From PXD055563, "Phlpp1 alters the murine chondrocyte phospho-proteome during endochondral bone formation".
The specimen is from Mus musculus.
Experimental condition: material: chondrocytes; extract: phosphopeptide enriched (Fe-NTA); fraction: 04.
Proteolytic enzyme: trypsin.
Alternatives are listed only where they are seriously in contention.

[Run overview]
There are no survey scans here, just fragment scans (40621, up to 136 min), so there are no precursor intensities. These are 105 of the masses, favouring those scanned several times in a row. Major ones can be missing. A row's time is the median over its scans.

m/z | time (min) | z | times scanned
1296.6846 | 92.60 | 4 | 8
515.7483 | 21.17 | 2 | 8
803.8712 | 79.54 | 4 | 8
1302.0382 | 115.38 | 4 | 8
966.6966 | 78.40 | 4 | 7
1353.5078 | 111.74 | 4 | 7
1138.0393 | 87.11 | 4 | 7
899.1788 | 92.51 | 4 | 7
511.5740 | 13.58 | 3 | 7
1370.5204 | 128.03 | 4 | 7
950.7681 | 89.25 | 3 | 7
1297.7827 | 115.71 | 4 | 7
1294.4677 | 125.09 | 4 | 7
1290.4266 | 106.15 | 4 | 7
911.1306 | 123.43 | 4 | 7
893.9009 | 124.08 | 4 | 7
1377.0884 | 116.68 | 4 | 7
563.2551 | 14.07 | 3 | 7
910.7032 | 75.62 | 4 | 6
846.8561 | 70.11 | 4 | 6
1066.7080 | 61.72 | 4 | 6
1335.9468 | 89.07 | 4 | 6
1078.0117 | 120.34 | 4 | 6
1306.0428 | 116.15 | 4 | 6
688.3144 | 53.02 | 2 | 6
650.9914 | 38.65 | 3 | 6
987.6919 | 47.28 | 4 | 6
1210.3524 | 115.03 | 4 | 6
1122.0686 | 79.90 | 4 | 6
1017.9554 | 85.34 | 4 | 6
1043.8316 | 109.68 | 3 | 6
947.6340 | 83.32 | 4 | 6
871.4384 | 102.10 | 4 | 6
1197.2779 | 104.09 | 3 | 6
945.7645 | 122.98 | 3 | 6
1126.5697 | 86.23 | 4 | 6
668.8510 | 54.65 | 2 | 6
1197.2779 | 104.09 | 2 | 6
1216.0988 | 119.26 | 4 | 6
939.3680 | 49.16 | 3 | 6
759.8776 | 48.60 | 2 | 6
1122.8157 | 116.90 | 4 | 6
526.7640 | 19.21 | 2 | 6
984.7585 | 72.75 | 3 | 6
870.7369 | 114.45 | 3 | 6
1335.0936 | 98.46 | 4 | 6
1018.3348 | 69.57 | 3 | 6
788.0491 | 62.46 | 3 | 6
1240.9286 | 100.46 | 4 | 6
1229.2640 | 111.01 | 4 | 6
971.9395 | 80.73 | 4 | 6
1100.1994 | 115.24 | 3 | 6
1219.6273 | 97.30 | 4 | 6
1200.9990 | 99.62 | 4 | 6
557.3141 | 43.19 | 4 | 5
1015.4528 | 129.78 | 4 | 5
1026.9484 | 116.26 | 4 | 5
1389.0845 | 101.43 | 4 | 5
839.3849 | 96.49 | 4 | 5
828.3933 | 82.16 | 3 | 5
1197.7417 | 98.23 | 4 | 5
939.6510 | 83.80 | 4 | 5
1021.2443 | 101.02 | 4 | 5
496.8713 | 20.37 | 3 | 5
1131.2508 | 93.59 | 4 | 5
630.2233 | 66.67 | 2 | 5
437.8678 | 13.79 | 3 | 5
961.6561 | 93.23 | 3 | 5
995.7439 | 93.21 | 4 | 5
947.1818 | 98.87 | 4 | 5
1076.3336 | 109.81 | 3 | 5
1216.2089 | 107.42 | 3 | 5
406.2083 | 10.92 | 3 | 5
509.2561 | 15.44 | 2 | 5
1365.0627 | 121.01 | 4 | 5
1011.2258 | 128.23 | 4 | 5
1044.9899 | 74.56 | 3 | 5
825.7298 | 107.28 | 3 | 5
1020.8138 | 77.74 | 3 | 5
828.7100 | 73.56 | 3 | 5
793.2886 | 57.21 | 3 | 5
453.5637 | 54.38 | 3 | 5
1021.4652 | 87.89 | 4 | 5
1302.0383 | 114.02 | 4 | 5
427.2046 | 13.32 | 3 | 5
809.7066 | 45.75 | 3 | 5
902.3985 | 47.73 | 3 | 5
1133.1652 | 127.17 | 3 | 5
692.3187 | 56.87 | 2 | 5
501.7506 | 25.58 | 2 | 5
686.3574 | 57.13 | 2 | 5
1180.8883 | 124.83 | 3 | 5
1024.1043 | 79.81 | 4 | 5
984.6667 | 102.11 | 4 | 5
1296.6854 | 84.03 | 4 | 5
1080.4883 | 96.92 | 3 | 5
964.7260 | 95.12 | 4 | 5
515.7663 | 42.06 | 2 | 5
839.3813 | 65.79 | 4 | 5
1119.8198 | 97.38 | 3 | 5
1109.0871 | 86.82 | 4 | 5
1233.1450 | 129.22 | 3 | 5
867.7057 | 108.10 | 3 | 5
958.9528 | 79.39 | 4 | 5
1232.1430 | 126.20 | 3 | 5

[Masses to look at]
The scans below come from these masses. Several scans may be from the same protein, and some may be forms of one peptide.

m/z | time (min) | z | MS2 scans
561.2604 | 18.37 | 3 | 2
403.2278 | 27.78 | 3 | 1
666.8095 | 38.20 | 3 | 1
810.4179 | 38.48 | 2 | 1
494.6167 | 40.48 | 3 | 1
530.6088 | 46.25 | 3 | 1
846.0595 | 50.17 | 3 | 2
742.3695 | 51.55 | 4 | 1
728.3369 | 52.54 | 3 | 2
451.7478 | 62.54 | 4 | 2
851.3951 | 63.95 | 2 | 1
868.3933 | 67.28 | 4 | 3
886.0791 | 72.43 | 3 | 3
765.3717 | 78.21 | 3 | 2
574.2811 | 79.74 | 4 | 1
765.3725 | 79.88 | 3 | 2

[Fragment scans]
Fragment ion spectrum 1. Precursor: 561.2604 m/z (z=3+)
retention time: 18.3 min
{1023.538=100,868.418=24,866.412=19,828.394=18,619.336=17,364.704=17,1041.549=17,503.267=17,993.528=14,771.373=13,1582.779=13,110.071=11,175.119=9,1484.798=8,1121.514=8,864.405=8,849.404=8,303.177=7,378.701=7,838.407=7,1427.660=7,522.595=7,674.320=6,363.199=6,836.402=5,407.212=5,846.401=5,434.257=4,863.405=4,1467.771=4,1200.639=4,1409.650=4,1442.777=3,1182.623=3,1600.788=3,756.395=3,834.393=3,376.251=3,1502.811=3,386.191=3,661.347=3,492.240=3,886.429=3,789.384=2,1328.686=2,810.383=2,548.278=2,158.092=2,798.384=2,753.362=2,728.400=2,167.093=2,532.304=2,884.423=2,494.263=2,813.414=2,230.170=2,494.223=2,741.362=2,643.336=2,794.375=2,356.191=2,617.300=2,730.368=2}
Best match: (+304.21)-EQGHGPGS(+79.97)SSQAR
Match probability: 85%
Assignments:
{1023.538=100 "?",868.418=24 "?",866.412=19 "?",828.394=18 "y9-H3PO4",619.336=17 "b3",364.704=17 "?",1041.549=17 "?",503.267=17 "?",993.528=14 "?",771.373=13 "y8-H3PO4",1582.779=13 "?",110.071=11 "immonium H",175.119=9 "y1",1484.798=8 "?",1121.514=8 "?",864.405=8 "?",849.404=8 "?",303.177=7 "?",378.701=7 "b4 2+",838.407=7 "?",1427.660=7 "?",522.595=7 "?",674.320=6 "y7-H3PO4",363.199=6 "?",836.402=5 "?",407.212=5 "b5 2+",846.401=5 "?",434.257=4 "b1",863.405=4 "?",1467.771=4 "?",1200.639=4 "?",1409.650=4 "?",1442.777=3 "?",1182.623=3 "?",1600.788=3 "?",756.395=3 "b4",834.393=3 "?",376.251=3 "?",1502.811=3 "?",386.191=3 "y8-H3PO4 2+",661.347=3 "?",492.240=3 "?",886.429=3 "?",789.384=2 "?",1328.686=2 "?",810.383=2 "?",548.278=2 "y5",158.092=2 "y1-NH3",798.384=2 "?",753.362=2 "?",728.400=2 "a4",167.093=2 "?",532.304=2 "?",884.423=2 "?",494.263=2 "?",813.414=2 "b5",230.170=2 "?",494.223=2 "?",741.362=2 "?",643.336=2 "?",794.375=2 "?",356.191=2 "?",617.300=2 "y6-H3PO4",730.368=2 "?"}

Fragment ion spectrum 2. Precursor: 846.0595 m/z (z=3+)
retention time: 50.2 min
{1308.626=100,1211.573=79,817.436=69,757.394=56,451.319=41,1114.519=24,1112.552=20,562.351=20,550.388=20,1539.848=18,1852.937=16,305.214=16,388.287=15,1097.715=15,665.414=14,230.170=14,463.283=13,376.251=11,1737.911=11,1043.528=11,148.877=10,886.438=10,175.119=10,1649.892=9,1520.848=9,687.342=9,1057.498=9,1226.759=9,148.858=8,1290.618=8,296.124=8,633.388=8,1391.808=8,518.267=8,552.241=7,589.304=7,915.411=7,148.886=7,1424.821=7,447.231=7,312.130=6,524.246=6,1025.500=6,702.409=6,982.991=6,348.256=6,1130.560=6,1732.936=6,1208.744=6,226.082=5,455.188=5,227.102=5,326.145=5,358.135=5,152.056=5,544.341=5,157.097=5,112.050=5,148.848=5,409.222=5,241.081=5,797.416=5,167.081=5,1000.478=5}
Best match: (+304.21)-ASVAS(+79.97)DPESPPGGNEPAAASGQR
Match probability: 99%
Assignments:
{1308.626=100 "y14",1211.573=79 "y13",817.436=69 "b6-H3PO4",757.394=56 "y8",451.319=41 "?",1114.519=24 "y12",1112.552=20 "?",562.351=20 "b3",550.388=20 "?",1539.848=18 "?",1852.937=16 "?",305.214=16 "cleaved tag",388.287=15 "?",1097.715=15 "?",665.414=14 "?",230.170=14 "?",463.283=13 "b2",376.251=11 "b1",1737.911=11 "?",1043.528=11 "b8-H3PO4",148.877=10 "?",886.438=10 "y9",175.119=10 "y1",1649.892=9 "?",1520.848=9 "?",687.342=9 "?",1057.498=9 "y11",1226.759=9 "?",148.858=8 "?",1290.618=8 "y14-H2O",296.124=8 "?",633.388=8 "b4",1391.808=8 "?",518.267=8 "y5",552.241=7 "internal PPGGNE",589.304=7 "y6",915.411=7 "b6",148.886=7 "?",1424.821=7 "?",447.231=7 "y4",312.130=6 "?",524.246=6 "?",1025.500=6 "?",702.409=6 "b5-H3PO4",982.991=6 "?",348.256=6 "a1",1130.560=6 "b9-H3PO4",1732.936=6 "?",1208.744=6 "?",226.082=5 "?",455.188=5 "internal PGGNE",227.102=5 "internal PE",326.145=5 "internal PGGN",358.135=5 "internal GGNE",152.056=5 "?",544.341=5 "b3-H2O",157.097=5 "?",112.050=5 "?",148.848=5 "?",409.222=5 "?",241.081=5 "?",797.416=5 "?",167.081=5 "?",1000.478=5 "y10"}

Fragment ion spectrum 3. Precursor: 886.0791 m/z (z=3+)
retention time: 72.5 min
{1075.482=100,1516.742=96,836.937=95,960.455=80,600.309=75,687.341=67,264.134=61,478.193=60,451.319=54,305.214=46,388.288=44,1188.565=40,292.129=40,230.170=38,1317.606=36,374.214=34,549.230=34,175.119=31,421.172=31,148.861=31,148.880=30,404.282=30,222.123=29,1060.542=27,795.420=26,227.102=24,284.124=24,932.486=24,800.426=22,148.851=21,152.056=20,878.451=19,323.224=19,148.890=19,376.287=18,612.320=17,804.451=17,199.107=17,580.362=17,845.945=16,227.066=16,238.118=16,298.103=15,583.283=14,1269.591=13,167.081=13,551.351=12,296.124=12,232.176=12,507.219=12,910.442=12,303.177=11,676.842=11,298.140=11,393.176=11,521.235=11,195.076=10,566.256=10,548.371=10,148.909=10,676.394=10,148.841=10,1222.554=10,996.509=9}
Best match: (+42.01)-TS(+79.97)PEGAQNK(+304.21)EIDC(+57.02)LSPEAQR
Match probability: 90%
Next best: (+42.01)-T(+79.97)SPEGAQNK(+304.21)EIDC(+57.02)LSPEAQR, 10%
Assignments (first sequence):
{1075.482=100 "y9",1516.742=96 "?",836.937=95 "?",960.455=80 "y8",600.309=75 "y5",687.341=67 "y6",264.134=61 "?",478.193=60 "?",451.319=54 "?",305.214=46 "cleaved tag",388.288=44 "?",1188.565=40 "y10",292.129=40 "?",230.170=38 "?",1317.606=36 "y11",374.214=34 "y3",549.230=34 "?",175.119=31 "y1",421.172=31 "?",148.861=31 "?",148.880=30 "?",404.282=30 "?",222.123=29 "?",1060.542=27 "y16 2+",795.420=26 "?",227.102=24 "?",284.124=24 "internal PEG",932.486=24 "y13 2+",800.426=22 "y7",148.851=21 "?",152.056=20 "?",878.451=19 "?",323.224=19 "?",148.890=19 "?",376.287=18 "?",612.320=17 "?",804.451=17 "internal QNK(+304.21)E",199.107=17 "?",580.362=17 "?",845.945=16 "?",227.066=16 "?",238.118=16 "?",298.103=15 "?",583.283=14 "y5-NH3",1269.591=13 "?",167.081=13 "?",551.351=12 "?",296.124=12 "?",232.176=12 "?",507.219=12 "?",910.442=12 "?",303.177=11 "y2",676.842=11 "?",298.140=11 "internal PEA",393.176=11 "?",521.235=11 "?",195.076=10 "?",566.256=10 "?",548.371=10 "?",148.909=10 "?",676.394=10 "internal NK(+304.21)E",148.841=10 "?",1222.554=10 "?",996.509=9 "y14 2+"}

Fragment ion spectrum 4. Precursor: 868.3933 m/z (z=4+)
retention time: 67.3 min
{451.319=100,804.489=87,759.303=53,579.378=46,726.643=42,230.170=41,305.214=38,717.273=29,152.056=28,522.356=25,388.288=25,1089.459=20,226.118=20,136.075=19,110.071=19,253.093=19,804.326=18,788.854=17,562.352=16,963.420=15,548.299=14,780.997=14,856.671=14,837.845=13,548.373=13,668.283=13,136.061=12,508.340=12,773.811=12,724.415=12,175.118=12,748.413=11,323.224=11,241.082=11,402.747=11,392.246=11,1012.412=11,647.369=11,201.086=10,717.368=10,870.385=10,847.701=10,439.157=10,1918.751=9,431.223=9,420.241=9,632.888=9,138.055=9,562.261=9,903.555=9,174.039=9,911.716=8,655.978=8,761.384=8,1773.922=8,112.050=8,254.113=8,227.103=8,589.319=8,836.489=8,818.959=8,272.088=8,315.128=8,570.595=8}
Best match: (+304.21)-SRS(+79.97)EDEDDDLQYADHDYEVPQQK(+304.21)
Match probability: 95%
Assignments:
{451.319=100 "y1",804.489=87 "y4",759.303=53 "b16 3+",579.378=46 "y2",726.643=42 "?",230.170=41 "?",305.214=38 "cleaved tag",717.273=29 "b9 2+",152.056=28 "?",522.356=25 "?",388.288=25 "?",1089.459=20 "b16-H3PO4 2+",226.118=20 "internal PQ",136.075=19 "immonium Y",110.071=19 "immonium H",253.093=19 "internal DH",804.326=18 "?",788.854=17 "b11-H3PO4 2+",562.352=16 "y2-NH3",963.420=15 "b14-H3PO4 2+",548.299=14 "?",780.997=14 "?",856.671=14 "b18 3+",837.845=13 "b11 2+",548.373=13 "?",668.283=13 "b9-H3PO4 2+",136.061=12 "?",508.340=12 "?",773.811=12 "b10 2+",724.415=12 "?",175.118=12 "?",748.413=11 "?",323.224=11 "?",241.082=11 "?",402.747=11 "y4 2+",392.246=11 "b1",1012.412=11 "b14 2+",647.369=11 "?",201.086=10 "?",717.368=10 "?",870.385=10 "b12-H3PO4 2+",847.701=10 "?",439.157=10 "internal ADHD",1918.751=9 "?",431.223=9 "b5-H3PO4 2+",420.241=9 "?",632.888=9 "?",138.055=9 "?",562.261=9 "?",903.555=9 "y5",174.039=9 "?",911.716=8 "?",655.978=8 "?",761.384=8 "?",1773.922=8 "?",112.050=8 "?",254.113=8 "?",227.103=8 "?",589.319=8 "?",836.489=8 "?",818.959=8 "?",272.088=8 "?",315.128=8 "?",570.595=8 "?"}

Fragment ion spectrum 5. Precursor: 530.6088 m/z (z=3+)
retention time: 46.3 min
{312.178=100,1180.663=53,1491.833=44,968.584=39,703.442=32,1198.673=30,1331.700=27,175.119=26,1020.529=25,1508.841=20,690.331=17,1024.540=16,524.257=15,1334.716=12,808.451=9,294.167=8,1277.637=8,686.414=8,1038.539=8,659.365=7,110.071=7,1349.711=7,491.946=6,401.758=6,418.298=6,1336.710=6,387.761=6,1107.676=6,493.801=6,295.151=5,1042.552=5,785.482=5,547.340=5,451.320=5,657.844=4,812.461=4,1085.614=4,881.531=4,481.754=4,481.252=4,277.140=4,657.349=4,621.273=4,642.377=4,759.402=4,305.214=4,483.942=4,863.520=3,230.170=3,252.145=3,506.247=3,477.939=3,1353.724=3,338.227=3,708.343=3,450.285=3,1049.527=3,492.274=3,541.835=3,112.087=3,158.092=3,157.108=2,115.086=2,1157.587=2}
Best match: (+304.21)-LERVPS(+79.97)PDHR
Match probability: 99%
Assignments:
{312.178=100 "y2",1180.663=53 "b8-H3PO4",1491.833=44 "?",968.584=39 "b6-H3PO4",703.442=32 "b3",1198.673=30 "?",1331.700=27 "?",175.119=26 "y1",1020.529=25 "?",1508.841=20 "?",690.331=17 "y6-H3PO4",1024.540=16 "?",524.257=15 "y4",1334.716=12 "?",808.451=9 "?",294.167=8 "y2-H2O",1277.637=8 "?",686.414=8 "b3-NH3",1038.539=8 "?",659.365=7 "b9-H3PO4 2+",110.071=7 "immonium H",1349.711=7 "?",491.946=6 "?",401.758=6 "b4 2+",418.298=6 "b1",1336.710=6 "?",387.761=6 "?",1107.676=6 "?",493.801=6 "?",295.151=5 "y2-NH3",1042.552=5 "?",785.482=5 "b4-NH3",547.340=5 "b2",451.320=5 "?",657.844=4 "?",812.461=4 "?",1085.614=4 "?",881.531=4 "?",481.754=4 "?",481.252=4 "?",277.140=4 "?",657.349=4 "?",621.273=4 "?",642.377=4 "?",759.402=4 "?",305.214=4 "cleaved tag",483.942=4 "?",863.520=3 "?",230.170=3 "?",252.145=3 "?",506.247=3 "y4-H2O",477.939=3 "?",1353.724=3 "?",338.227=3 "?",708.343=3 "?",450.285=3 "b5 2+",1049.527=3 "b6-NH3",492.274=3 "?",541.835=3 "?",112.087=3 "immonium R-NH3",158.092=3 "y1-NH3",157.108=2 "y1-H2O",115.086=2 "?",1157.587=2 "?"}

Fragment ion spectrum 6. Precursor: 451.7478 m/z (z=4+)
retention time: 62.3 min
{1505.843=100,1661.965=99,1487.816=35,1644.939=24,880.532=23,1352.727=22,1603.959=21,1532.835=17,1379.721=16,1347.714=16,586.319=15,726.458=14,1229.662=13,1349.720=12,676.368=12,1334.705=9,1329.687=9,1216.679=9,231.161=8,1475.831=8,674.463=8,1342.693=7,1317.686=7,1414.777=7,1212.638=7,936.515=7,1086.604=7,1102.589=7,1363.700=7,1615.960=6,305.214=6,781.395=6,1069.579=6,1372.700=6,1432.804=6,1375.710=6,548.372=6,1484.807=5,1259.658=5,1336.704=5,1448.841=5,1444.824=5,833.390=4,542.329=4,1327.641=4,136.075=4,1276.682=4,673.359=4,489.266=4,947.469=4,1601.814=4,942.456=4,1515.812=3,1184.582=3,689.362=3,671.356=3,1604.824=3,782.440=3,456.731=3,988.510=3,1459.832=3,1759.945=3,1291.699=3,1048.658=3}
Best match: no peptide assigned

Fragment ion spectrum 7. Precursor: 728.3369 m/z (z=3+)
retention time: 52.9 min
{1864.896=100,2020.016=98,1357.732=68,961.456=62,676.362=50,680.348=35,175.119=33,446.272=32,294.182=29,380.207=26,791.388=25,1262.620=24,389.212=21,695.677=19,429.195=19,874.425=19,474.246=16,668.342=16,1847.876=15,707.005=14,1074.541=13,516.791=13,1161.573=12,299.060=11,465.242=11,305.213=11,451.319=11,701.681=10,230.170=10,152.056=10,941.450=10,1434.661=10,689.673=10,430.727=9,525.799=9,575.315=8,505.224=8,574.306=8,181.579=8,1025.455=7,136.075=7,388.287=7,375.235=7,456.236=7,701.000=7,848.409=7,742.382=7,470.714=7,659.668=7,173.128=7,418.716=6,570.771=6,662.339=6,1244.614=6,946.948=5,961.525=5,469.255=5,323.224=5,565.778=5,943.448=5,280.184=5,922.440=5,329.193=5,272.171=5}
Best match: (+304.21)-RGS(+79.97)GDTSISM(+15.99)DTEASIR
Match probability: 99%
Assignments:
{1864.896=100 "?",2020.016=98 "?",1357.732=68 "?",961.456=62 "y9-CH4SO",676.362=50 "y6",680.348=35 "?",175.119=33 "y1",446.272=32 "y4",294.182=29 "b3-H3PO4 2+",380.207=26 "b5-H3PO4 2+",791.388=25 "y7",1262.620=24 "y12-CH4SO",389.212=21 "?",695.677=19 "parent-H3PO4 3+",429.195=19 "b5 2+",874.425=19 "y8-CH4SO",474.246=16 "b7-H3PO4 2+",668.342=16 "?",1847.876=15 "?",707.005=14 "parent-CH4SO 3+",1074.541=13 "y10-CH4SO",516.791=13 "?",1161.573=12 "y11-CH4SO",299.060=11 "?",465.242=11 "?",305.213=11 "cleaved tag",451.319=11 "?",701.681=10 "?",230.170=10 "?",152.056=10 "?",941.450=10 "?",1434.661=10 "y14-CH4SO",689.673=10 "?",430.727=9 "b6-H3PO4 2+",525.799=9 "?",575.315=8 "y5",505.224=8 "?",574.306=8 "b9-H3PO4 2+",181.579=8 "?",1025.455=7 "y9",136.075=7 "?",388.287=7 "?",375.235=7 "y3",456.236=7 "?",701.000=7 "?",848.409=7 "?",742.382=7 "?",470.714=7 "b6-H2O 2+",659.668=7 "?",173.128=7 "?",418.716=6 "?",570.771=6 "b8-H2O 2+",662.339=6 "?",1244.614=6 "?",946.948=5 "?",961.525=5 "?",469.255=5 "?",323.224=5 "?",565.778=5 "?",943.448=5 "?",280.184=5 "?",922.440=5 "?",329.193=5 "?",272.171=5 "?"}

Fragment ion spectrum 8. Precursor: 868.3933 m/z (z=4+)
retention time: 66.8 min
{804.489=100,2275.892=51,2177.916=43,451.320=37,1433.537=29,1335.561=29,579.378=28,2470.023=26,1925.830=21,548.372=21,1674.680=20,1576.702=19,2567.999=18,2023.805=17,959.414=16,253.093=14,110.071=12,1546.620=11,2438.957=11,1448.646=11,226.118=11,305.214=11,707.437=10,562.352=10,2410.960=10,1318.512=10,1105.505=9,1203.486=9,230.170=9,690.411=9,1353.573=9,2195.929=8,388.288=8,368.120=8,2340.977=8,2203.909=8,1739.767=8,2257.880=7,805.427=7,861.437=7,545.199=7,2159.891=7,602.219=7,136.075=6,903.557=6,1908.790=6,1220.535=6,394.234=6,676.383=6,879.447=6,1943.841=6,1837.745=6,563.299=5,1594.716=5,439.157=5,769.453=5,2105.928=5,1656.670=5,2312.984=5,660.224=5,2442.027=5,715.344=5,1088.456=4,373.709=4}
The same precursor as scan 4 and at about the same time. Shared peaks include that scan's y1, y2, y4 and y5.
Best match: (+304.21)-SRS(+79.97)EDEDDDLQYADHDYEVPQQK(+304.21)
Match probability: 85%
Next best: (+304.21)-S(+79.97)RSEDEDDDLQYADHDYEVPQQK(+304.21), 10%
Assignments (first sequence):
{804.489=100 "y4",2275.892=51 "b16",2177.916=43 "b16-H3PO4",451.320=37 "y1",1433.537=29 "b9",1335.561=29 "b9-H3PO4",579.378=28 "y2",2470.023=26 "b18-H3PO4",1925.830=21 "b14-H3PO4",548.372=21 "?",1674.680=20 "b11",1576.702=19 "b11-H3PO4",2567.999=18 "b18",2023.805=17 "b14",959.414=16 "b5",253.093=14 "internal DH",110.071=12 "immonium H",1546.620=11 "b10",2438.957=11 "b17",1448.646=11 "b10-H3PO4",226.118=11 "internal PQ",305.214=11 "cleaved tag",707.437=10 "y3",562.352=10 "y2-NH3",2410.960=10 "a17",1318.512=10 "b8",1105.505=9 "b7-H3PO4",1203.486=9 "b7",230.170=9 "?",690.411=9 "y3-NH3",1353.573=9 "?",2195.929=8 "?",388.288=8 "?",368.120=8 "internal DHD",2340.977=8 "b17-H3PO4",2203.909=8 "?",1739.767=8 "b12-H3PO4",2257.880=7 "b16-H2O",805.427=7 "?",861.437=7 "b5-H3PO4",545.199=7 "internal HDYE",2159.891=7 "?",602.219=7 "?",136.075=6 "immonium Y",903.557=6 "y5",1908.790=6 "b13",1220.535=6 "b8-H3PO4",394.234=6 "y4-NH3 2+",676.383=6 "?",879.447=6 "?",1943.841=6 "?",1837.745=6 "b12",563.299=5 "?",1594.716=5 "?",439.157=5 "internal ADHD",769.453=5 "?",2105.928=5 "?",1656.670=5 "b11-H2O",2312.984=5 "?",660.224=5 "?",2442.027=5 "?",715.344=5 "b3",1088.456=4 "b6",373.709=4 "b4-H3PO4 2+"}

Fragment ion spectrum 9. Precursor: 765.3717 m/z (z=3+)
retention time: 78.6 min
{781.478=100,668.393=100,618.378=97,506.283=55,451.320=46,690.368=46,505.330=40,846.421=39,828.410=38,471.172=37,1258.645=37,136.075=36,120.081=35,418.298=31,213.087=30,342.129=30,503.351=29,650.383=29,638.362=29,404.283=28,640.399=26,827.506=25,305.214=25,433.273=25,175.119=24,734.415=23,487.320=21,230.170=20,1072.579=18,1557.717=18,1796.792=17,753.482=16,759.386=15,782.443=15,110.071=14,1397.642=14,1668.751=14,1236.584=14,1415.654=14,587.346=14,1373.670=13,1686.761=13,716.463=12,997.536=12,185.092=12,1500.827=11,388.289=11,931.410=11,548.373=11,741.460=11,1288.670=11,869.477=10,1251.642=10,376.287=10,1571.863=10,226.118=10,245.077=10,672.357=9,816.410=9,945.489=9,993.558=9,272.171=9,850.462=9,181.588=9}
Best match: (+304.21)-ISYIPDEEVSS(+79.97)PSPPHR
Match probability: 95%
Assignments:
{781.478=100 "b4",668.393=100 "b3",618.378=97 "?",506.283=55 "y4",451.320=46 "?",690.368=46 "y6",505.330=40 "b2",846.421=39 "y8-H3PO4",828.410=38 "?",471.172=37 "internal PDEE",1258.645=37 "?",136.075=36 "immonium Y",120.081=35 "?",418.298=31 "b1",213.087=30 "internal PD",342.129=30 "internal PDE",503.351=29 "?",650.383=29 "b3-H2O",638.362=29 "?",404.283=28 "?",640.399=26 "a3",827.506=25 "?",305.214=25 "cleaved tag",433.273=25 "?",175.119=24 "y1",734.415=23 "?",487.320=21 "b2-H2O",230.170=20 "?",1072.579=18 "?",1557.717=18 "?",1796.792=17 "?",753.482=16 "a4",759.386=15 "y7-H3PO4",782.443=15 "?",110.071=14 "immonium H",1397.642=14 "?",1668.751=14 "?",1236.584=14 "?",1415.654=14 "y13-H3PO4",587.346=14 "?",1373.670=13 "?",1686.761=13 "?",716.463=12 "?",997.536=12 "?",185.092=12 "internal PS",1500.827=11 "?",388.289=11 "?",931.410=11 "?",548.373=11 "?",741.460=11 "?",1288.670=11 "?",869.477=10 "?",1251.642=10 "b8",376.287=10 "?",1571.863=10 "?",226.118=10 "?",245.077=10 "internal DE",672.357=9 "y6-H2O",816.410=9 "?",945.489=9 "y9-H3PO4",993.558=9 "b6",272.171=9 "?",850.462=9 "?",181.588=9 "?"}

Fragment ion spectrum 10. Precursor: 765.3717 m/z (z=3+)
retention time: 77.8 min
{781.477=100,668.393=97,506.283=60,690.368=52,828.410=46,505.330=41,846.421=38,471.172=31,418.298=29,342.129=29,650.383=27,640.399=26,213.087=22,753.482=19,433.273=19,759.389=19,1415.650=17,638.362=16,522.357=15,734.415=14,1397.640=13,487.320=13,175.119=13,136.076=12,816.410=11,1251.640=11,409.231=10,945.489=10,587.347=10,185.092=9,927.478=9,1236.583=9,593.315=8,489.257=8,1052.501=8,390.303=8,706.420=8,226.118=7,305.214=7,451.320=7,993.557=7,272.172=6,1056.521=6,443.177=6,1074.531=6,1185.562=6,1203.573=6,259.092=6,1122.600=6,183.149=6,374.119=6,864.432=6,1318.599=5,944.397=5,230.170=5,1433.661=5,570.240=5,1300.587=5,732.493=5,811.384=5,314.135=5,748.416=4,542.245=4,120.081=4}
The same precursor as scan 9. The peaks in common include that scan's b2, b3, b4, b6, b8, y1, y4 and y6.
Best match: (+304.21)-ISYIPDEEVSS(+79.97)PSPPHR
Match probability: 98%
Assignments:
{781.477=100 "b4",668.393=97 "b3",506.283=60 "y4",690.368=52 "y6",828.410=46 "?",505.330=41 "b2",846.421=38 "y8-H3PO4",471.172=31 "internal PDEE",418.298=29 "b1",342.129=29 "internal PDE",650.383=27 "b3-H2O",640.399=26 "a3",213.087=22 "internal PD",753.482=19 "a4",433.273=19 "?",759.389=19 "y7-H3PO4",1415.650=17 "y13-H3PO4",638.362=16 "?",522.357=15 "?",734.415=14 "?",1397.640=13 "?",487.320=13 "b2-H2O",175.119=13 "y1",136.076=12 "immonium Y",816.410=11 "?",1251.640=11 "b8",409.231=10 "y3",945.489=10 "y9-H3PO4",587.347=10 "?",185.092=9 "internal PS",927.478=9 "?",1236.583=9 "?",593.315=8 "y5",489.257=8 "y4-NH3",1052.501=8 "?",390.303=8 "a1",706.420=8 "?",226.118=7 "?",305.214=7 "cleaved tag",451.320=7 "?",993.557=7 "b6",272.172=6 "?",1056.521=6 "?",443.177=6 "?",1074.531=6 "y10-H3PO4",1185.562=6 "?",1203.573=6 "y11-H3PO4",259.092=6 "internal EE",1122.600=6 "b7",183.149=6 "?",374.119=6 "internal DEE",864.432=6 "?",1318.599=5 "y12-H3PO4",944.397=5 "y8",230.170=5 "?",1433.661=5 "?",570.240=5 "internal PDEEV",1300.587=5 "?",732.493=5 "?",811.384=5 "?",314.135=5 "?",748.416=4 "?",542.245=4 "?",120.081=4 "?"}

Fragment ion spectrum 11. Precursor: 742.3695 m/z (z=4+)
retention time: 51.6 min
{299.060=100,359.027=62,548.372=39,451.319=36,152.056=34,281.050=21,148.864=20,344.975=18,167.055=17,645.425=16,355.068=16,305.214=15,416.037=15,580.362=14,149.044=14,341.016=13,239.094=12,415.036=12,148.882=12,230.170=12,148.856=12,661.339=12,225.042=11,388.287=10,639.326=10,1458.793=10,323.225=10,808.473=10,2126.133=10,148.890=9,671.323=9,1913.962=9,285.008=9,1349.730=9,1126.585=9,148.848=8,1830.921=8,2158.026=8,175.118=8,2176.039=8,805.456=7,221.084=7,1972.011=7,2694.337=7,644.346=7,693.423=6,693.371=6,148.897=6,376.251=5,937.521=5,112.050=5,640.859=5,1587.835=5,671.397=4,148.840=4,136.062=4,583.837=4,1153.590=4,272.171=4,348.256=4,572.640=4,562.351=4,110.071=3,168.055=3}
Best match: (+304.21)-K(+304.21)QGEDNS(+79.97)HTQDTEDLEK(+304.21)
Match probability: 65%
Next best: (+304.21)-K(+304.21)QGEDNSHT(+79.97)QDTEDLEK(+304.21), 20%
Assignments (first sequence):
{299.060=100 "?",359.027=62 "?",548.372=39 "?",451.319=36 "y1",152.056=34 "?",281.050=21 "?",148.864=20 "?",344.975=18 "?",167.055=17 "?",645.425=16 "?",355.068=16 "?",305.214=15 "cleaved tag",416.037=15 "?",580.362=14 "y2",149.044=14 "?",341.016=13 "?",239.094=12 "?",415.036=12 "?",148.882=12 "?",230.170=12 "?",148.856=12 "?",661.339=12 "?",225.042=11 "?",388.287=10 "?",639.326=10 "?",1458.793=10 "?",323.225=10 "?",808.473=10 "y4",2126.133=10 "?",148.890=9 "?",671.323=9 "?",1913.962=9 "?",285.008=9 "?",1349.730=9 "b7-H3PO4",1126.585=9 "?",148.848=8 "?",1830.921=8 "b11-H3PO4",2158.026=8 "?",175.118=8 "?",2176.039=8 "b14-H3PO4",805.456=7 "?",221.084=7 "?",1972.011=7 "?",2694.337=7 "?",644.346=7 "?",693.423=6 "?",693.371=6 "?",148.897=6 "?",376.251=5 "?",937.521=5 "y5",112.050=5 "?",640.859=5 "b6 2+",1587.835=5 "b9-H3PO4",671.397=4 "?",148.840=4 "?",136.062=4 "?",583.837=4 "b5 2+",1153.590=4 "y7",272.171=4 "?",348.256=4 "?",572.640=4 "?",562.351=4 "y2-H2O",110.071=3 "immonium H",168.055=3 "?"}

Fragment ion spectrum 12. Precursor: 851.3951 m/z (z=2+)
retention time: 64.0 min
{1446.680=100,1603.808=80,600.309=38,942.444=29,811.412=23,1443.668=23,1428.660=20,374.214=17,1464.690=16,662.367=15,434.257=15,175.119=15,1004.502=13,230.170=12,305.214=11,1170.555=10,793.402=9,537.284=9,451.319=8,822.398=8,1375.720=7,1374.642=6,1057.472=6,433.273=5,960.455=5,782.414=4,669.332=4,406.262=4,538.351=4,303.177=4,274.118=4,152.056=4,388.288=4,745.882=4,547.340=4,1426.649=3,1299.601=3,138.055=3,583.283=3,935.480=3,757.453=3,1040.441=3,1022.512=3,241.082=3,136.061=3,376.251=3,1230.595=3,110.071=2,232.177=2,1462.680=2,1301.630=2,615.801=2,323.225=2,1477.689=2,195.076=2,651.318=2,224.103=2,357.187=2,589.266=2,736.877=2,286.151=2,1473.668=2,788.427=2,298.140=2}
Relative to scan 3, the neutral mass is about 954.44 Da lighter. Recurring here: scan 3's y1, y2, y3 and y5.
Best match: (+304.21)-EIDC(+57.02)LS(+79.97)PEAQR
Match probability: 99%
Assignments:
{1446.680=100 "?",1603.808=80 "?",600.309=38 "y5",942.444=29 "y8-H3PO4",811.412=23 "?",1443.668=23 "?",1428.660=20 "?",374.214=17 "y3",1464.690=16 "?",662.367=15 "b3",434.257=15 "b1",175.119=15 "y1",1004.502=13 "b6-H3PO4",230.170=12 "?",305.214=11 "cleaved tag",1170.555=10 "y10-H3PO4",793.402=9 "?",537.284=9 "?",451.319=8 "?",822.398=8 "b4",1375.720=7 "?",1374.642=6 "?",1057.472=6 "y9-H3PO4",433.273=5 "?",960.455=5 "?",782.414=4 "y7-H3PO4",669.332=4 "y6-H3PO4",406.262=4 "a1",538.351=4 "?",303.177=4 "y2",274.118=4 "?",152.056=4 "?",388.288=4 "?",745.882=4 "?",547.340=4 "b2",1426.649=3 "?",1299.601=3 "?",138.055=3 "?",583.283=3 "y5-NH3",935.480=3 "b5",757.453=3 "?",1040.441=3 "?",1022.512=3 "?",241.082=3 "?",136.061=3 "?",376.251=3 "?",1230.595=3 "b8-H3PO4",110.071=2 "?",232.177=2 "?",1462.680=2 "?",1301.630=2 "b9-H3PO4",615.801=2 "?",323.225=2 "?",1477.689=2 "?",195.076=2 "?",651.318=2 "?",224.103=2 "?",357.187=2 "y3-NH3",589.266=2 "?",736.877=2 "?",286.151=2 "y2-NH3",1473.668=2 "?",788.427=2 "?",298.140=2 "internal PEA"}

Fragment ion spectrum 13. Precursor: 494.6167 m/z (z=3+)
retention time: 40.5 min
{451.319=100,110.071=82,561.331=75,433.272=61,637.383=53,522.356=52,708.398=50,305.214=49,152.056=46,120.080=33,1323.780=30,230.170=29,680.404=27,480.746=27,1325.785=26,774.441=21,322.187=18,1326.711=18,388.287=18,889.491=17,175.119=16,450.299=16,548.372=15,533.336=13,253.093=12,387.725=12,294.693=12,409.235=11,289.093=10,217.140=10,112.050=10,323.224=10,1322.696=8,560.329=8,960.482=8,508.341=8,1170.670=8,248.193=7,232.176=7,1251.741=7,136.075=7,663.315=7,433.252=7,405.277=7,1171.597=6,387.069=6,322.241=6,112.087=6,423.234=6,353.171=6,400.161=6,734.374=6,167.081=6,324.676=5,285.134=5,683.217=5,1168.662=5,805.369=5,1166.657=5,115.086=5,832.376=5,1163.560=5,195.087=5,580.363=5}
Best match: (+304.21)-QQFHDAK(+304.21)
Match probability: 99%
Assignments:
{451.319=100 "y1",110.071=82 "immonium H",561.331=75 "b2",433.272=61 "b1",637.383=53 "y3",522.356=52 "y2",708.398=50 "b3",305.214=49 "cleaved tag",152.056=46 "?",120.080=33 "immonium F",1323.780=30 "?",230.170=29 "?",680.404=27 "a3",480.746=27 "b5 2+",1325.785=26 "?",774.441=21 "y4",322.187=18 "?",1326.711=18 "?",388.287=18 "?",889.491=17 "?",175.119=16 "?",450.299=16 "?",548.372=15 "?",533.336=13 "a2",253.093=12 "internal HD",387.725=12 "y4 2+",294.693=12 "?",409.235=11 "?",289.093=10 "?",217.140=10 "?",112.050=10 "?",323.224=10 "?",1322.696=8 "?",560.329=8 "?",960.482=8 "b5",508.341=8 "?",1170.670=8 "?",248.193=7 "?",232.176=7 "?",1251.741=7 "?",136.075=7 "?",663.315=7 "?",433.252=7 "?",405.277=7 "a1",1171.597=6 "?",387.069=6 "?",322.241=6 "?",112.087=6 "?",423.234=6 "b4 2+",353.171=6 "?",400.161=6 "internal FHD",734.374=6 "?",167.081=6 "?",324.676=5 "?",285.134=5 "internal FH",683.217=5 "?",1168.662=5 "?",805.369=5 "?",1166.657=5 "?",115.086=5 "?",832.376=5 "?",1163.560=5 "?",195.087=5 "?",580.363=5 "?"}

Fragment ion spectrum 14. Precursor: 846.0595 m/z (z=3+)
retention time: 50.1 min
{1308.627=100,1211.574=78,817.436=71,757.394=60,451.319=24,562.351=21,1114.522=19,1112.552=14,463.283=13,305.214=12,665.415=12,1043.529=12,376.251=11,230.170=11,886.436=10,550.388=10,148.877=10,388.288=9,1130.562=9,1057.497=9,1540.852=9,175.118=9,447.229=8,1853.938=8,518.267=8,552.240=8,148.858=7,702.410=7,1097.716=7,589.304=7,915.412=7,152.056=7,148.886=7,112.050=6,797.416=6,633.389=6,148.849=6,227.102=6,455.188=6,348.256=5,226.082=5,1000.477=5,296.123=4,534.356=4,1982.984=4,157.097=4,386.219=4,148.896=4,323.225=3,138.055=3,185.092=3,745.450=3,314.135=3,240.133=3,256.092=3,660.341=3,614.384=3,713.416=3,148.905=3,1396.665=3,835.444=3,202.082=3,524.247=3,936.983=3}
Same precursor as scan 2 and at about the same time. Recurring here: scan 2's y6, y8, y9, y10, y11, y12, y13 and y14.
Best match: (+304.21)-ASVAS(+79.97)DPESPPGGNEPAAASGQR
Match probability: 95%
Assignments:
{1308.627=100 "y14",1211.574=78 "y13",817.436=71 "b6-H3PO4",757.394=60 "y8",451.319=24 "?",562.351=21 "b3",1114.522=19 "y12",1112.552=14 "?",463.283=13 "b2",305.214=12 "cleaved tag",665.415=12 "?",1043.529=12 "b8-H3PO4",376.251=11 "b1",230.170=11 "?",886.436=10 "y9",550.388=10 "?",148.877=10 "?",388.288=9 "?",1130.562=9 "b9-H3PO4",1057.497=9 "y11",1540.852=9 "?",175.118=9 "y1",447.229=8 "y4",1853.938=8 "?",518.267=8 "y5",552.240=8 "internal PPGGNE",148.858=7 "?",702.410=7 "b5-H3PO4",1097.716=7 "?",589.304=7 "y6",915.412=7 "b6",152.056=7 "?",148.886=7 "?",112.050=6 "?",797.416=6 "?",633.389=6 "b4",148.849=6 "?",227.102=6 "internal PE",455.188=6 "internal PGGNE",348.256=5 "a1",226.082=5 "?",1000.477=5 "y10",296.123=4 "internal PES-H2O",534.356=4 "a3",1982.984=4 "?",157.097=4 "internal SP-CO",386.219=4 "?",148.896=4 "?",323.225=3 "?",138.055=3 "?",185.092=3 "internal SP",745.450=3 "?",314.135=3 "internal PES",240.133=3 "internal PAA",256.092=3 "?",660.341=3 "y7",614.384=3 "?",713.416=3 "?",148.905=3 "?",1396.665=3 "?",835.444=3 "?",202.082=3 "?",524.247=3 "?",936.983=3 "?"}

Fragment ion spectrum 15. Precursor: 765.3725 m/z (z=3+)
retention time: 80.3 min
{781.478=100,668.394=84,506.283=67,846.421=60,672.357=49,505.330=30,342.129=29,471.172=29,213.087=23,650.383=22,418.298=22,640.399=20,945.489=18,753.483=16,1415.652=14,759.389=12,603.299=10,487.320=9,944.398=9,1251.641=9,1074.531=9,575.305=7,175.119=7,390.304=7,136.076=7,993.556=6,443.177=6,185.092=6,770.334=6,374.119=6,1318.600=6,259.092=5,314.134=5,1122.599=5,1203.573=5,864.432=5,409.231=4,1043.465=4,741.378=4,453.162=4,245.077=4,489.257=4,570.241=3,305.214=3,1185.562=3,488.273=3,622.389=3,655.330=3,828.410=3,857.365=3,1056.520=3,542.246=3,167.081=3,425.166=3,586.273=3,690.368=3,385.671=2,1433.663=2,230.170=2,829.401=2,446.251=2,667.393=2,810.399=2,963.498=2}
Same precursor as scan 9, but 2 min later. A modification may sit on another residue here, which would move the fragments between the two sites. Recurring here: scan 9's b1, b2, b3, b4, b6, b8, y1 and y4.
Best match: (+304.21)-ISYIPDEEVSSPS(+79.97)PPHR
Match probability: 99%
Assignments:
{781.478=100 "b4",668.394=84 "b3",506.283=67 "y4",846.421=60 "y8-H3PO4",672.357=49 "y6-H3PO4",505.330=30 "b2",342.129=29 "internal PDE",471.172=29 "internal PDEE",213.087=23 "internal PD",650.383=22 "b3-H2O",418.298=22 "b1",640.399=20 "a3",945.489=18 "y9-H3PO4",753.483=16 "a4",1415.652=14 "y13-H3PO4",759.389=12 "y7-H3PO4",603.299=10 "?",487.320=9 "b2-H2O",944.398=9 "y8",1251.641=9 "b8",1074.531=9 "y10-H3PO4",575.305=7 "y5-H3PO4",175.119=7 "y1",390.304=7 "a1",136.076=7 "immonium Y",993.556=6 "b6",443.177=6 "?",185.092=6 "internal SP",770.334=6 "y6",374.119=6 "internal DEE",1318.600=6 "y12-H3PO4",259.092=5 "internal EE",314.134=5 "?",1122.599=5 "b7",1203.573=5 "y11-H3PO4",864.432=5 "?",409.231=4 "y3",1043.465=4 "y9",741.378=4 "?",453.162=4 "?",245.077=4 "internal DE",489.257=4 "y4-NH3",570.241=3 "internal PDEEV",305.214=3 "cleaved tag",1185.562=3 "?",488.273=3 "y4-H2O",622.389=3 "?",655.330=3 "?",828.410=3 "?",857.365=3 "y7",1056.520=3 "?",542.246=3 "?",167.081=3 "internal SP-H2O",425.166=3 "?",586.273=3 "?",690.368=3 "?",385.671=2 "y6 2+",1433.663=2 "?",230.170=2 "?",829.401=2 "?",446.251=2 "?",667.393=2 "?",810.399=2 "?",963.498=2 "?"}

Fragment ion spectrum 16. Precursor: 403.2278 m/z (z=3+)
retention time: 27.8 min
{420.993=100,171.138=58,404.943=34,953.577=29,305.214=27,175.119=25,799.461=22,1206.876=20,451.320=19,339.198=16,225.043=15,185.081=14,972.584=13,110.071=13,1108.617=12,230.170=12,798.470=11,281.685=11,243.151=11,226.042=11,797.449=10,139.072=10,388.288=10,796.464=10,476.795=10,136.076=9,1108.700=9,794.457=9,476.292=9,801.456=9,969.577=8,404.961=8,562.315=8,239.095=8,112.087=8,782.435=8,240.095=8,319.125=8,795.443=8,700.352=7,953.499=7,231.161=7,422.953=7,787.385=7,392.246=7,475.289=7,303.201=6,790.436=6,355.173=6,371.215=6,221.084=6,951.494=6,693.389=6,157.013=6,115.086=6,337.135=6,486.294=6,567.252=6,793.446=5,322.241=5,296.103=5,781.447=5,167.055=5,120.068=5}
Best match: no confident match

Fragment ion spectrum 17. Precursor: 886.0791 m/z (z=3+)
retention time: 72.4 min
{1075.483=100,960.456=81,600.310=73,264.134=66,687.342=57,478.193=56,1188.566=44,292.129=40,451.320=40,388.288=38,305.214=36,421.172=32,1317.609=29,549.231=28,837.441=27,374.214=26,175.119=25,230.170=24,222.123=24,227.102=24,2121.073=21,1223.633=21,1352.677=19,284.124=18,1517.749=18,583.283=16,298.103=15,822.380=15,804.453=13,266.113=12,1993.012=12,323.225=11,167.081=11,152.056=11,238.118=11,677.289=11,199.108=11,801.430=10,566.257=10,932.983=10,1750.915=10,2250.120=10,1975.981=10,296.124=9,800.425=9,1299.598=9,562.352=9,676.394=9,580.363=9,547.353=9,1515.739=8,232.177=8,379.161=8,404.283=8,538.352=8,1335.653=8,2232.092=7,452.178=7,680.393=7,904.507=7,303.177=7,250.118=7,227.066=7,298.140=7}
The same precursor as scan 3 and at about the same time. Recurring here: scan 3's y3, y5, y6, y7, y8, y9, y10 and y11.
Best match: (+42.01)-TS(+79.97)PEGAQNK(+304.21)EIDC(+57.02)LSPEAQR
Match probability: 85%
Next best: (+42.01)-T(+79.97)SPEGAQNK(+304.21)EIDC(+57.02)LSPEAQR, 15%
Assignments (first sequence):
{1075.483=100 "y9",960.456=81 "y8",600.310=73 "y5",264.134=66 "?",687.342=57 "y6",478.193=56 "?",1188.566=44 "y10",292.129=40 "?",451.320=40 "?",388.288=38 "?",305.214=36 "cleaved tag",421.172=32 "?",1317.609=29 "y11",549.231=28 "?",837.441=27 "?",374.214=26 "y3",175.119=25 "y1",230.170=24 "?",222.123=24 "?",227.102=24 "?",2121.073=21 "?",1223.633=21 "?",1352.677=19 "?",284.124=18 "internal PEG",1517.749=18 "?",583.283=16 "y5-NH3",298.103=15 "?",822.380=15 "?",804.453=13 "internal QNK(+304.21)E",266.113=12 "internal PEG-H2O",1993.012=12 "?",323.225=11 "?",167.081=11 "?",152.056=11 "?",238.118=11 "?",677.289=11 "?",199.108=11 "?",801.430=10 "?",566.257=10 "?",932.983=10 "?",1750.915=10 "?",2250.120=10 "?",1975.981=10 "?",296.124=9 "?",800.425=9 "y7",1299.598=9 "y11-H2O",562.352=9 "?",676.394=9 "internal NK(+304.21)E",580.363=9 "?",547.353=9 "?",1515.739=8 "?",232.177=8 "?",379.161=8 "?",404.283=8 "?",538.352=8 "?",1335.653=8 "?",2232.092=7 "y17-NH3",452.178=7 "?",680.393=7 "?",904.507=7 "?",303.177=7 "y2",250.118=7 "?",227.066=7 "?",298.140=7 "internal PEA"}

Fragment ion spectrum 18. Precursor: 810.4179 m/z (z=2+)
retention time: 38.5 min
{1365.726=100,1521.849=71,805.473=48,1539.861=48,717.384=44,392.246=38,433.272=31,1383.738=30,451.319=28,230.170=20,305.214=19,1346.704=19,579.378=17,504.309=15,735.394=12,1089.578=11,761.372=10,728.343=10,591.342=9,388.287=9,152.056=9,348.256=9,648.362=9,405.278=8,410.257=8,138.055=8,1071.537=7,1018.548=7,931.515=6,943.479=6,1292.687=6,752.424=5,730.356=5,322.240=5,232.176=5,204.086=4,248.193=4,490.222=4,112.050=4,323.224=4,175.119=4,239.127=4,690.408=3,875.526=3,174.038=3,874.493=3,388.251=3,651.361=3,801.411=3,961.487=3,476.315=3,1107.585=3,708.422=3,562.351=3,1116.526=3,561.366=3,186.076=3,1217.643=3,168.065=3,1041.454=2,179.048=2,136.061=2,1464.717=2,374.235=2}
Best match: (+304.21)-QASGS(+79.97)PEQK(+304.21)
Match probability: 99%
Assignments:
{1365.726=100 "?",1521.849=71 "?",805.473=48 "y4",1539.861=48 "?",717.384=44 "b5-H3PO4",392.246=38 "?",433.272=31 "b1",1383.738=30 "?",451.319=28 "y1",230.170=20 "?",305.214=19 "cleaved tag",1346.704=19 "?",579.378=17 "y2",504.309=15 "b2",735.394=12 "?",1089.578=11 "y8-H3PO4",761.372=10 "?",728.343=10 "?",591.342=9 "b3",388.287=9 "?",152.056=9 "?",348.256=9 "?",648.362=9 "b4",405.278=8 "a1",410.257=8 "?",138.055=8 "?",1071.537=7 "b8-H3PO4",1018.548=7 "y7-H3PO4",931.515=6 "y6-H3PO4",943.479=6 "b7-H3PO4",1292.687=6 "?",752.424=5 "?",730.356=5 "?",322.240=5 "?",232.176=5 "?",204.086=4 "?",248.193=4 "?",490.222=4 "?",112.050=4 "?",323.224=4 "?",175.119=4 "?",239.127=4 "?",690.408=3 "y3-H2O",875.526=3 "?",174.038=3 "?",874.493=3 "y5-H3PO4",388.251=3 "?",651.361=3 "?",801.411=3 "parent-H2O 2+",961.487=3 "?",476.315=3 "a2",1107.585=3 "?",708.422=3 "y3",562.351=3 "y2-NH3",1116.526=3 "y7",561.366=3 "y2-H2O",186.076=3 "?",1217.643=3 "?",168.065=3 "?",1041.454=2 "b7",179.048=2 "?",136.061=2 "?",1464.717=2 "?",374.235=2 "?"}

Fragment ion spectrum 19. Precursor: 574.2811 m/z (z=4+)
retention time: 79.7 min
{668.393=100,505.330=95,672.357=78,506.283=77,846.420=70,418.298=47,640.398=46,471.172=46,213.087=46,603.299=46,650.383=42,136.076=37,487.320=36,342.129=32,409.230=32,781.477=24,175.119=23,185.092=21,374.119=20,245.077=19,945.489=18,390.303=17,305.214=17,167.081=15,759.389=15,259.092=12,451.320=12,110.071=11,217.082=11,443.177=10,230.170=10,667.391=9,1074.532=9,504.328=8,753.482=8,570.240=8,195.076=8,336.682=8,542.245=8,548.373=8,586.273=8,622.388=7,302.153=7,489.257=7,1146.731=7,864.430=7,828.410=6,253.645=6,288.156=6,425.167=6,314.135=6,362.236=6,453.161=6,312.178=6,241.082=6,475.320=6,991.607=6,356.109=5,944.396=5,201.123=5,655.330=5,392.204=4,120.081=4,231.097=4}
The same neutral mass as scan 15, at another charge. The peaks in common include scan 15's b1, b2, b3, b4, y1, y3, y4 and y8.
Best match: (+304.21)-ISYIPDEEVSSPS(+79.97)PPHR
Match probability: 99%
Assignments:
{668.393=100 "b3",505.330=95 "b2",672.357=78 "y6-H3PO4",506.283=77 "y4",846.420=70 "y8-H3PO4",418.298=47 "b1",640.398=46 "a3",471.172=46 "internal PDEE",213.087=46 "internal PD",603.299=46 "?",650.383=42 "b3-H2O",136.076=37 "immonium Y",487.320=36 "b2-H2O",342.129=32 "internal PDE",409.230=32 "y3",781.477=24 "b4",175.119=23 "y1",185.092=21 "internal SP",374.119=20 "internal DEE",245.077=19 "internal DE",945.489=18 "y9-H3PO4",390.303=17 "a1",305.214=17 "cleaved tag",167.081=15 "internal SP-H2O",759.389=15 "y7-H3PO4",259.092=12 "internal EE",451.320=12 "?",110.071=11 "immonium H",217.082=11 "internal DE-CO",443.177=10 "?",230.170=10 "?",667.391=9 "?",1074.532=9 "y10-H3PO4",504.328=8 "?",753.482=8 "a4",570.240=8 "internal PDEEV",195.076=8 "?",336.682=8 "y6-H3PO4 2+",542.245=8 "?",548.373=8 "?",586.273=8 "?",622.388=7 "?",302.153=7 "?",489.257=7 "y4-NH3",1146.731=7 "?",864.430=7 "?",828.410=6 "?",253.645=6 "y4 2+",288.156=6 "y5-H3PO4 2+",425.167=6 "?",314.135=6 "?",362.236=6 "?",453.161=6 "?",312.178=6 "y2",241.082=6 "internal EE-H2O",475.320=6 "?",991.607=6 "?",356.109=5 "internal DEE-H2O",944.396=5 "y8",201.123=5 "?",655.330=5 "?",392.204=4 "y3-NH3",120.081=4 "?",231.097=4 "internal EE-CO"}

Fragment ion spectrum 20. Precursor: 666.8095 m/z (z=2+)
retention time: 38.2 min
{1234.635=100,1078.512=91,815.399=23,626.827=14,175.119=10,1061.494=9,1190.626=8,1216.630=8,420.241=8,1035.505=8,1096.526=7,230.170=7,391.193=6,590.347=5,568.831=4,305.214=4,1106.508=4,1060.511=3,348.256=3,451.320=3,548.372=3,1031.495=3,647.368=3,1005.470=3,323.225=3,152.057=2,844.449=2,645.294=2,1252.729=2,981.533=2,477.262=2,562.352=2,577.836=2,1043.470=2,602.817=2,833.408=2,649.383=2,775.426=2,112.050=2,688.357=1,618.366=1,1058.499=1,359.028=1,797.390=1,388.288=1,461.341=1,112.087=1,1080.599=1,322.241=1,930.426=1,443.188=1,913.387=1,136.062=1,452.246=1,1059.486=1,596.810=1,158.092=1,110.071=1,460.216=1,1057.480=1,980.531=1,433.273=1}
Best match: (+304.21)-DGLGQS(+79.97)SER
Match probability: 98%
Assignments:
{1234.635=100 "?",1078.512=91 "?",815.399=23 "y8-H3PO4",626.827=14 "?",175.119=10 "y1",1061.494=9 "?",1190.626=8 "?",1216.630=8 "?",420.241=8 "b1",1035.505=8 "?",1096.526=7 "?",230.170=7 "?",391.193=6 "y3",590.347=5 "b3",568.831=4 "?",305.214=4 "cleaved tag",1106.508=4 "?",1060.511=3 "?",348.256=3 "?",451.320=3 "?",548.372=3 "?",1031.495=3 "?",647.368=3 "b4",1005.470=3 "?",323.225=3 "?",152.057=2 "?",844.449=2 "b6-H3PO4",645.294=2 "y6-H3PO4",1252.729=2 "?",981.533=2 "?",477.262=2 "b2",562.352=2 "a3",577.836=2 "?",1043.470=2 "?",602.817=2 "?",833.408=2 "?",649.383=2 "?",775.426=2 "b5",112.050=2 "?",688.357=1 "?",618.366=1 "?",1058.499=1 "?",359.028=1 "?",797.390=1 "?",388.288=1 "?",461.341=1 "?",112.087=1 "immonium R-NH3",1080.599=1 "?",322.241=1 "?",930.426=1 "?",443.188=1 "?",913.387=1 "?",136.062=1 "?",452.246=1 "?",1059.486=1 "?",596.810=1 "?",158.092=1 "y1-NH3",110.071=1 "?",460.216=1 "y4-H3PO4",1057.480=1 "?",980.531=1 "?",433.273=1 "?"}

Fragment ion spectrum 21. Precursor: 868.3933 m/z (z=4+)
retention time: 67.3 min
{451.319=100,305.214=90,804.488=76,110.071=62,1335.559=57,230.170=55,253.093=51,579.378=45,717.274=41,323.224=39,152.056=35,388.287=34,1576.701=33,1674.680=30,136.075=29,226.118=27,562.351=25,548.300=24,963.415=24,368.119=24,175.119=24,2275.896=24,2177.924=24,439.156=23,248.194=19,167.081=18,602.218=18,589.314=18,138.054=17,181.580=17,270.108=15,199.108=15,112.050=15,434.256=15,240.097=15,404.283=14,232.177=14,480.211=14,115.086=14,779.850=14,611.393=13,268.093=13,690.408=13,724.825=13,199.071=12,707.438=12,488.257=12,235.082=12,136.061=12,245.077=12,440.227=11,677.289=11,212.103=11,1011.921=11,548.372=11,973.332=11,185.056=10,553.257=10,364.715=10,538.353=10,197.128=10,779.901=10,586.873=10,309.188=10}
The same precursor as scan 4 and at about the same time. The peaks in common include scan 4's b9 2+, y1, y2 and y4.
Best match: (+304.21)-SRS(+79.97)EDEDDDLQYADHDYEVPQQK(+304.21)
Match probability: 70%
Next best: (+304.21)-S(+79.97)RSEDEDDDLQYADHDYEVPQQK(+304.21), 30%
Assignments (first sequence):
{451.319=100 "y1",305.214=90 "cleaved tag",804.488=76 "y4",110.071=62 "immonium H",1335.559=57 "b9-H3PO4",230.170=55 "?",253.093=51 "internal DH",579.378=45 "y2",717.274=41 "b9 2+",323.224=39 "?",152.056=35 "?",388.287=34 "?",1576.701=33 "b11-H3PO4",1674.680=30 "b11",136.075=29 "immonium Y",226.118=27 "internal PQ",562.351=25 "y2-NH3",548.300=24 "?",963.415=24 "b14-H3PO4 2+",368.119=24 "internal DHD",175.119=24 "?",2275.896=24 "b16",2177.924=24 "b16-H3PO4",439.156=23 "internal ADHD",248.194=19 "?",167.081=18 "?",602.218=18 "?",589.314=18 "?",138.054=17 "?",181.580=17 "?",270.108=15 "?",199.108=15 "?",112.050=15 "?",434.256=15 "?",240.097=15 "?",404.283=14 "?",232.177=14 "?",480.211=14 "b5 2+",115.086=14 "?",779.850=14 "?",611.393=13 "?",268.093=13 "?",690.408=13 "y3-NH3",724.825=13 "b10-H3PO4 2+",199.071=12 "?",707.438=12 "y3",488.257=12 "?",235.082=12 "?",136.061=12 "?",245.077=12 "internal ED",440.227=11 "?",677.289=11 "?",212.103=11 "?",1011.921=11 "?",548.372=11 "?",973.332=11 "?",185.056=10 "?",553.257=10 "b7-H3PO4 2+",364.715=10 "?",538.353=10 "?",197.128=10 "internal VP",779.901=10 "?",586.873=10 "?",309.188=10 "b3-H3PO4 2+"}

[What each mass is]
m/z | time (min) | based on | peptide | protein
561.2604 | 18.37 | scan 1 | (+304.21)-EQGHGPGS(+79.97)SSQAR | Igf2bp2
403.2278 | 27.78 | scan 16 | unassigned | -
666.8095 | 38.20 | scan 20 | (+304.21)-DGLGQS(+79.97)SER | Lrrfip1
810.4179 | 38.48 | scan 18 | (+304.21)-QASGS(+79.97)PEQK(+304.21) | Lrrfip1
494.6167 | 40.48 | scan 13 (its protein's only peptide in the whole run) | (+304.21)-QQFHDAK(+304.21) | Tars1 (rests on one peptide)
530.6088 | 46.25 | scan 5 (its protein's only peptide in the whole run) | (+304.21)-LERVPS(+79.97)PDHR | Prpf38a (rests on one peptide)
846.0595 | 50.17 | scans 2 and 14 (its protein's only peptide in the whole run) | (+304.21)-ASVAS(+79.97)DPESPPGGNEPAAASGQR | Rnmt (rests on one peptide)
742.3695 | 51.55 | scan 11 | (+304.21)-K(+304.21)QGEDNS(+79.97)HTQDTEDLEK(+304.21) (site uncertain) | Mtdh
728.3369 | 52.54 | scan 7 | (+304.21)-RGS(+79.97)GDTSISM(+15.99)DTEASIR | Lrrfip1
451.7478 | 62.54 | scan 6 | unassigned | -
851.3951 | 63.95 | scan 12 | (+304.21)-EIDC(+57.02)LS(+79.97)PEAQR | Lrrfip1
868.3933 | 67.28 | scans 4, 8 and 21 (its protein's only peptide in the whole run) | (+304.21)-SRS(+79.97)EDEDDDLQYADHDYEVPQQK(+304.21) | Mybl1 (rests on one peptide)
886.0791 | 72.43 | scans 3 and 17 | (+42.01)-TS(+79.97)PEGAQNK(+304.21)EIDC(+57.02)LSPEAQR (site uncertain) | Lrrfip1
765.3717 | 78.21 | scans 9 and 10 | (+304.21)-ISYIPDEEVSS(+79.97)PSPPHR | Igf2bp2
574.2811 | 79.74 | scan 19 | (+304.21)-ISYIPDEEVSSPS(+79.97)PPHR | Igf2bp2
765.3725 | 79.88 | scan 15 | (+304.21)-ISYIPDEEVSSPS(+79.97)PPHR | Igf2bp2

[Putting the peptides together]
- Scans 1, 9, 10, 15 and 19: 2 peptides of Insulin-like growth factor 2 mRNA-binding protein 2 (Igf2bp2, Q5SF07). These scans cover residues 152-168 and 171-183 of its 592 residues.
- Scans 3, 7, 12, 17, 18 and 20: 5 peptides of Leucine-rich repeat flightless-interacting protein 1 (Lrrfip1, Q3UZ39). These scans cover residues 2-21, 86-102, 447-455 and 601-609 of its 729 residues.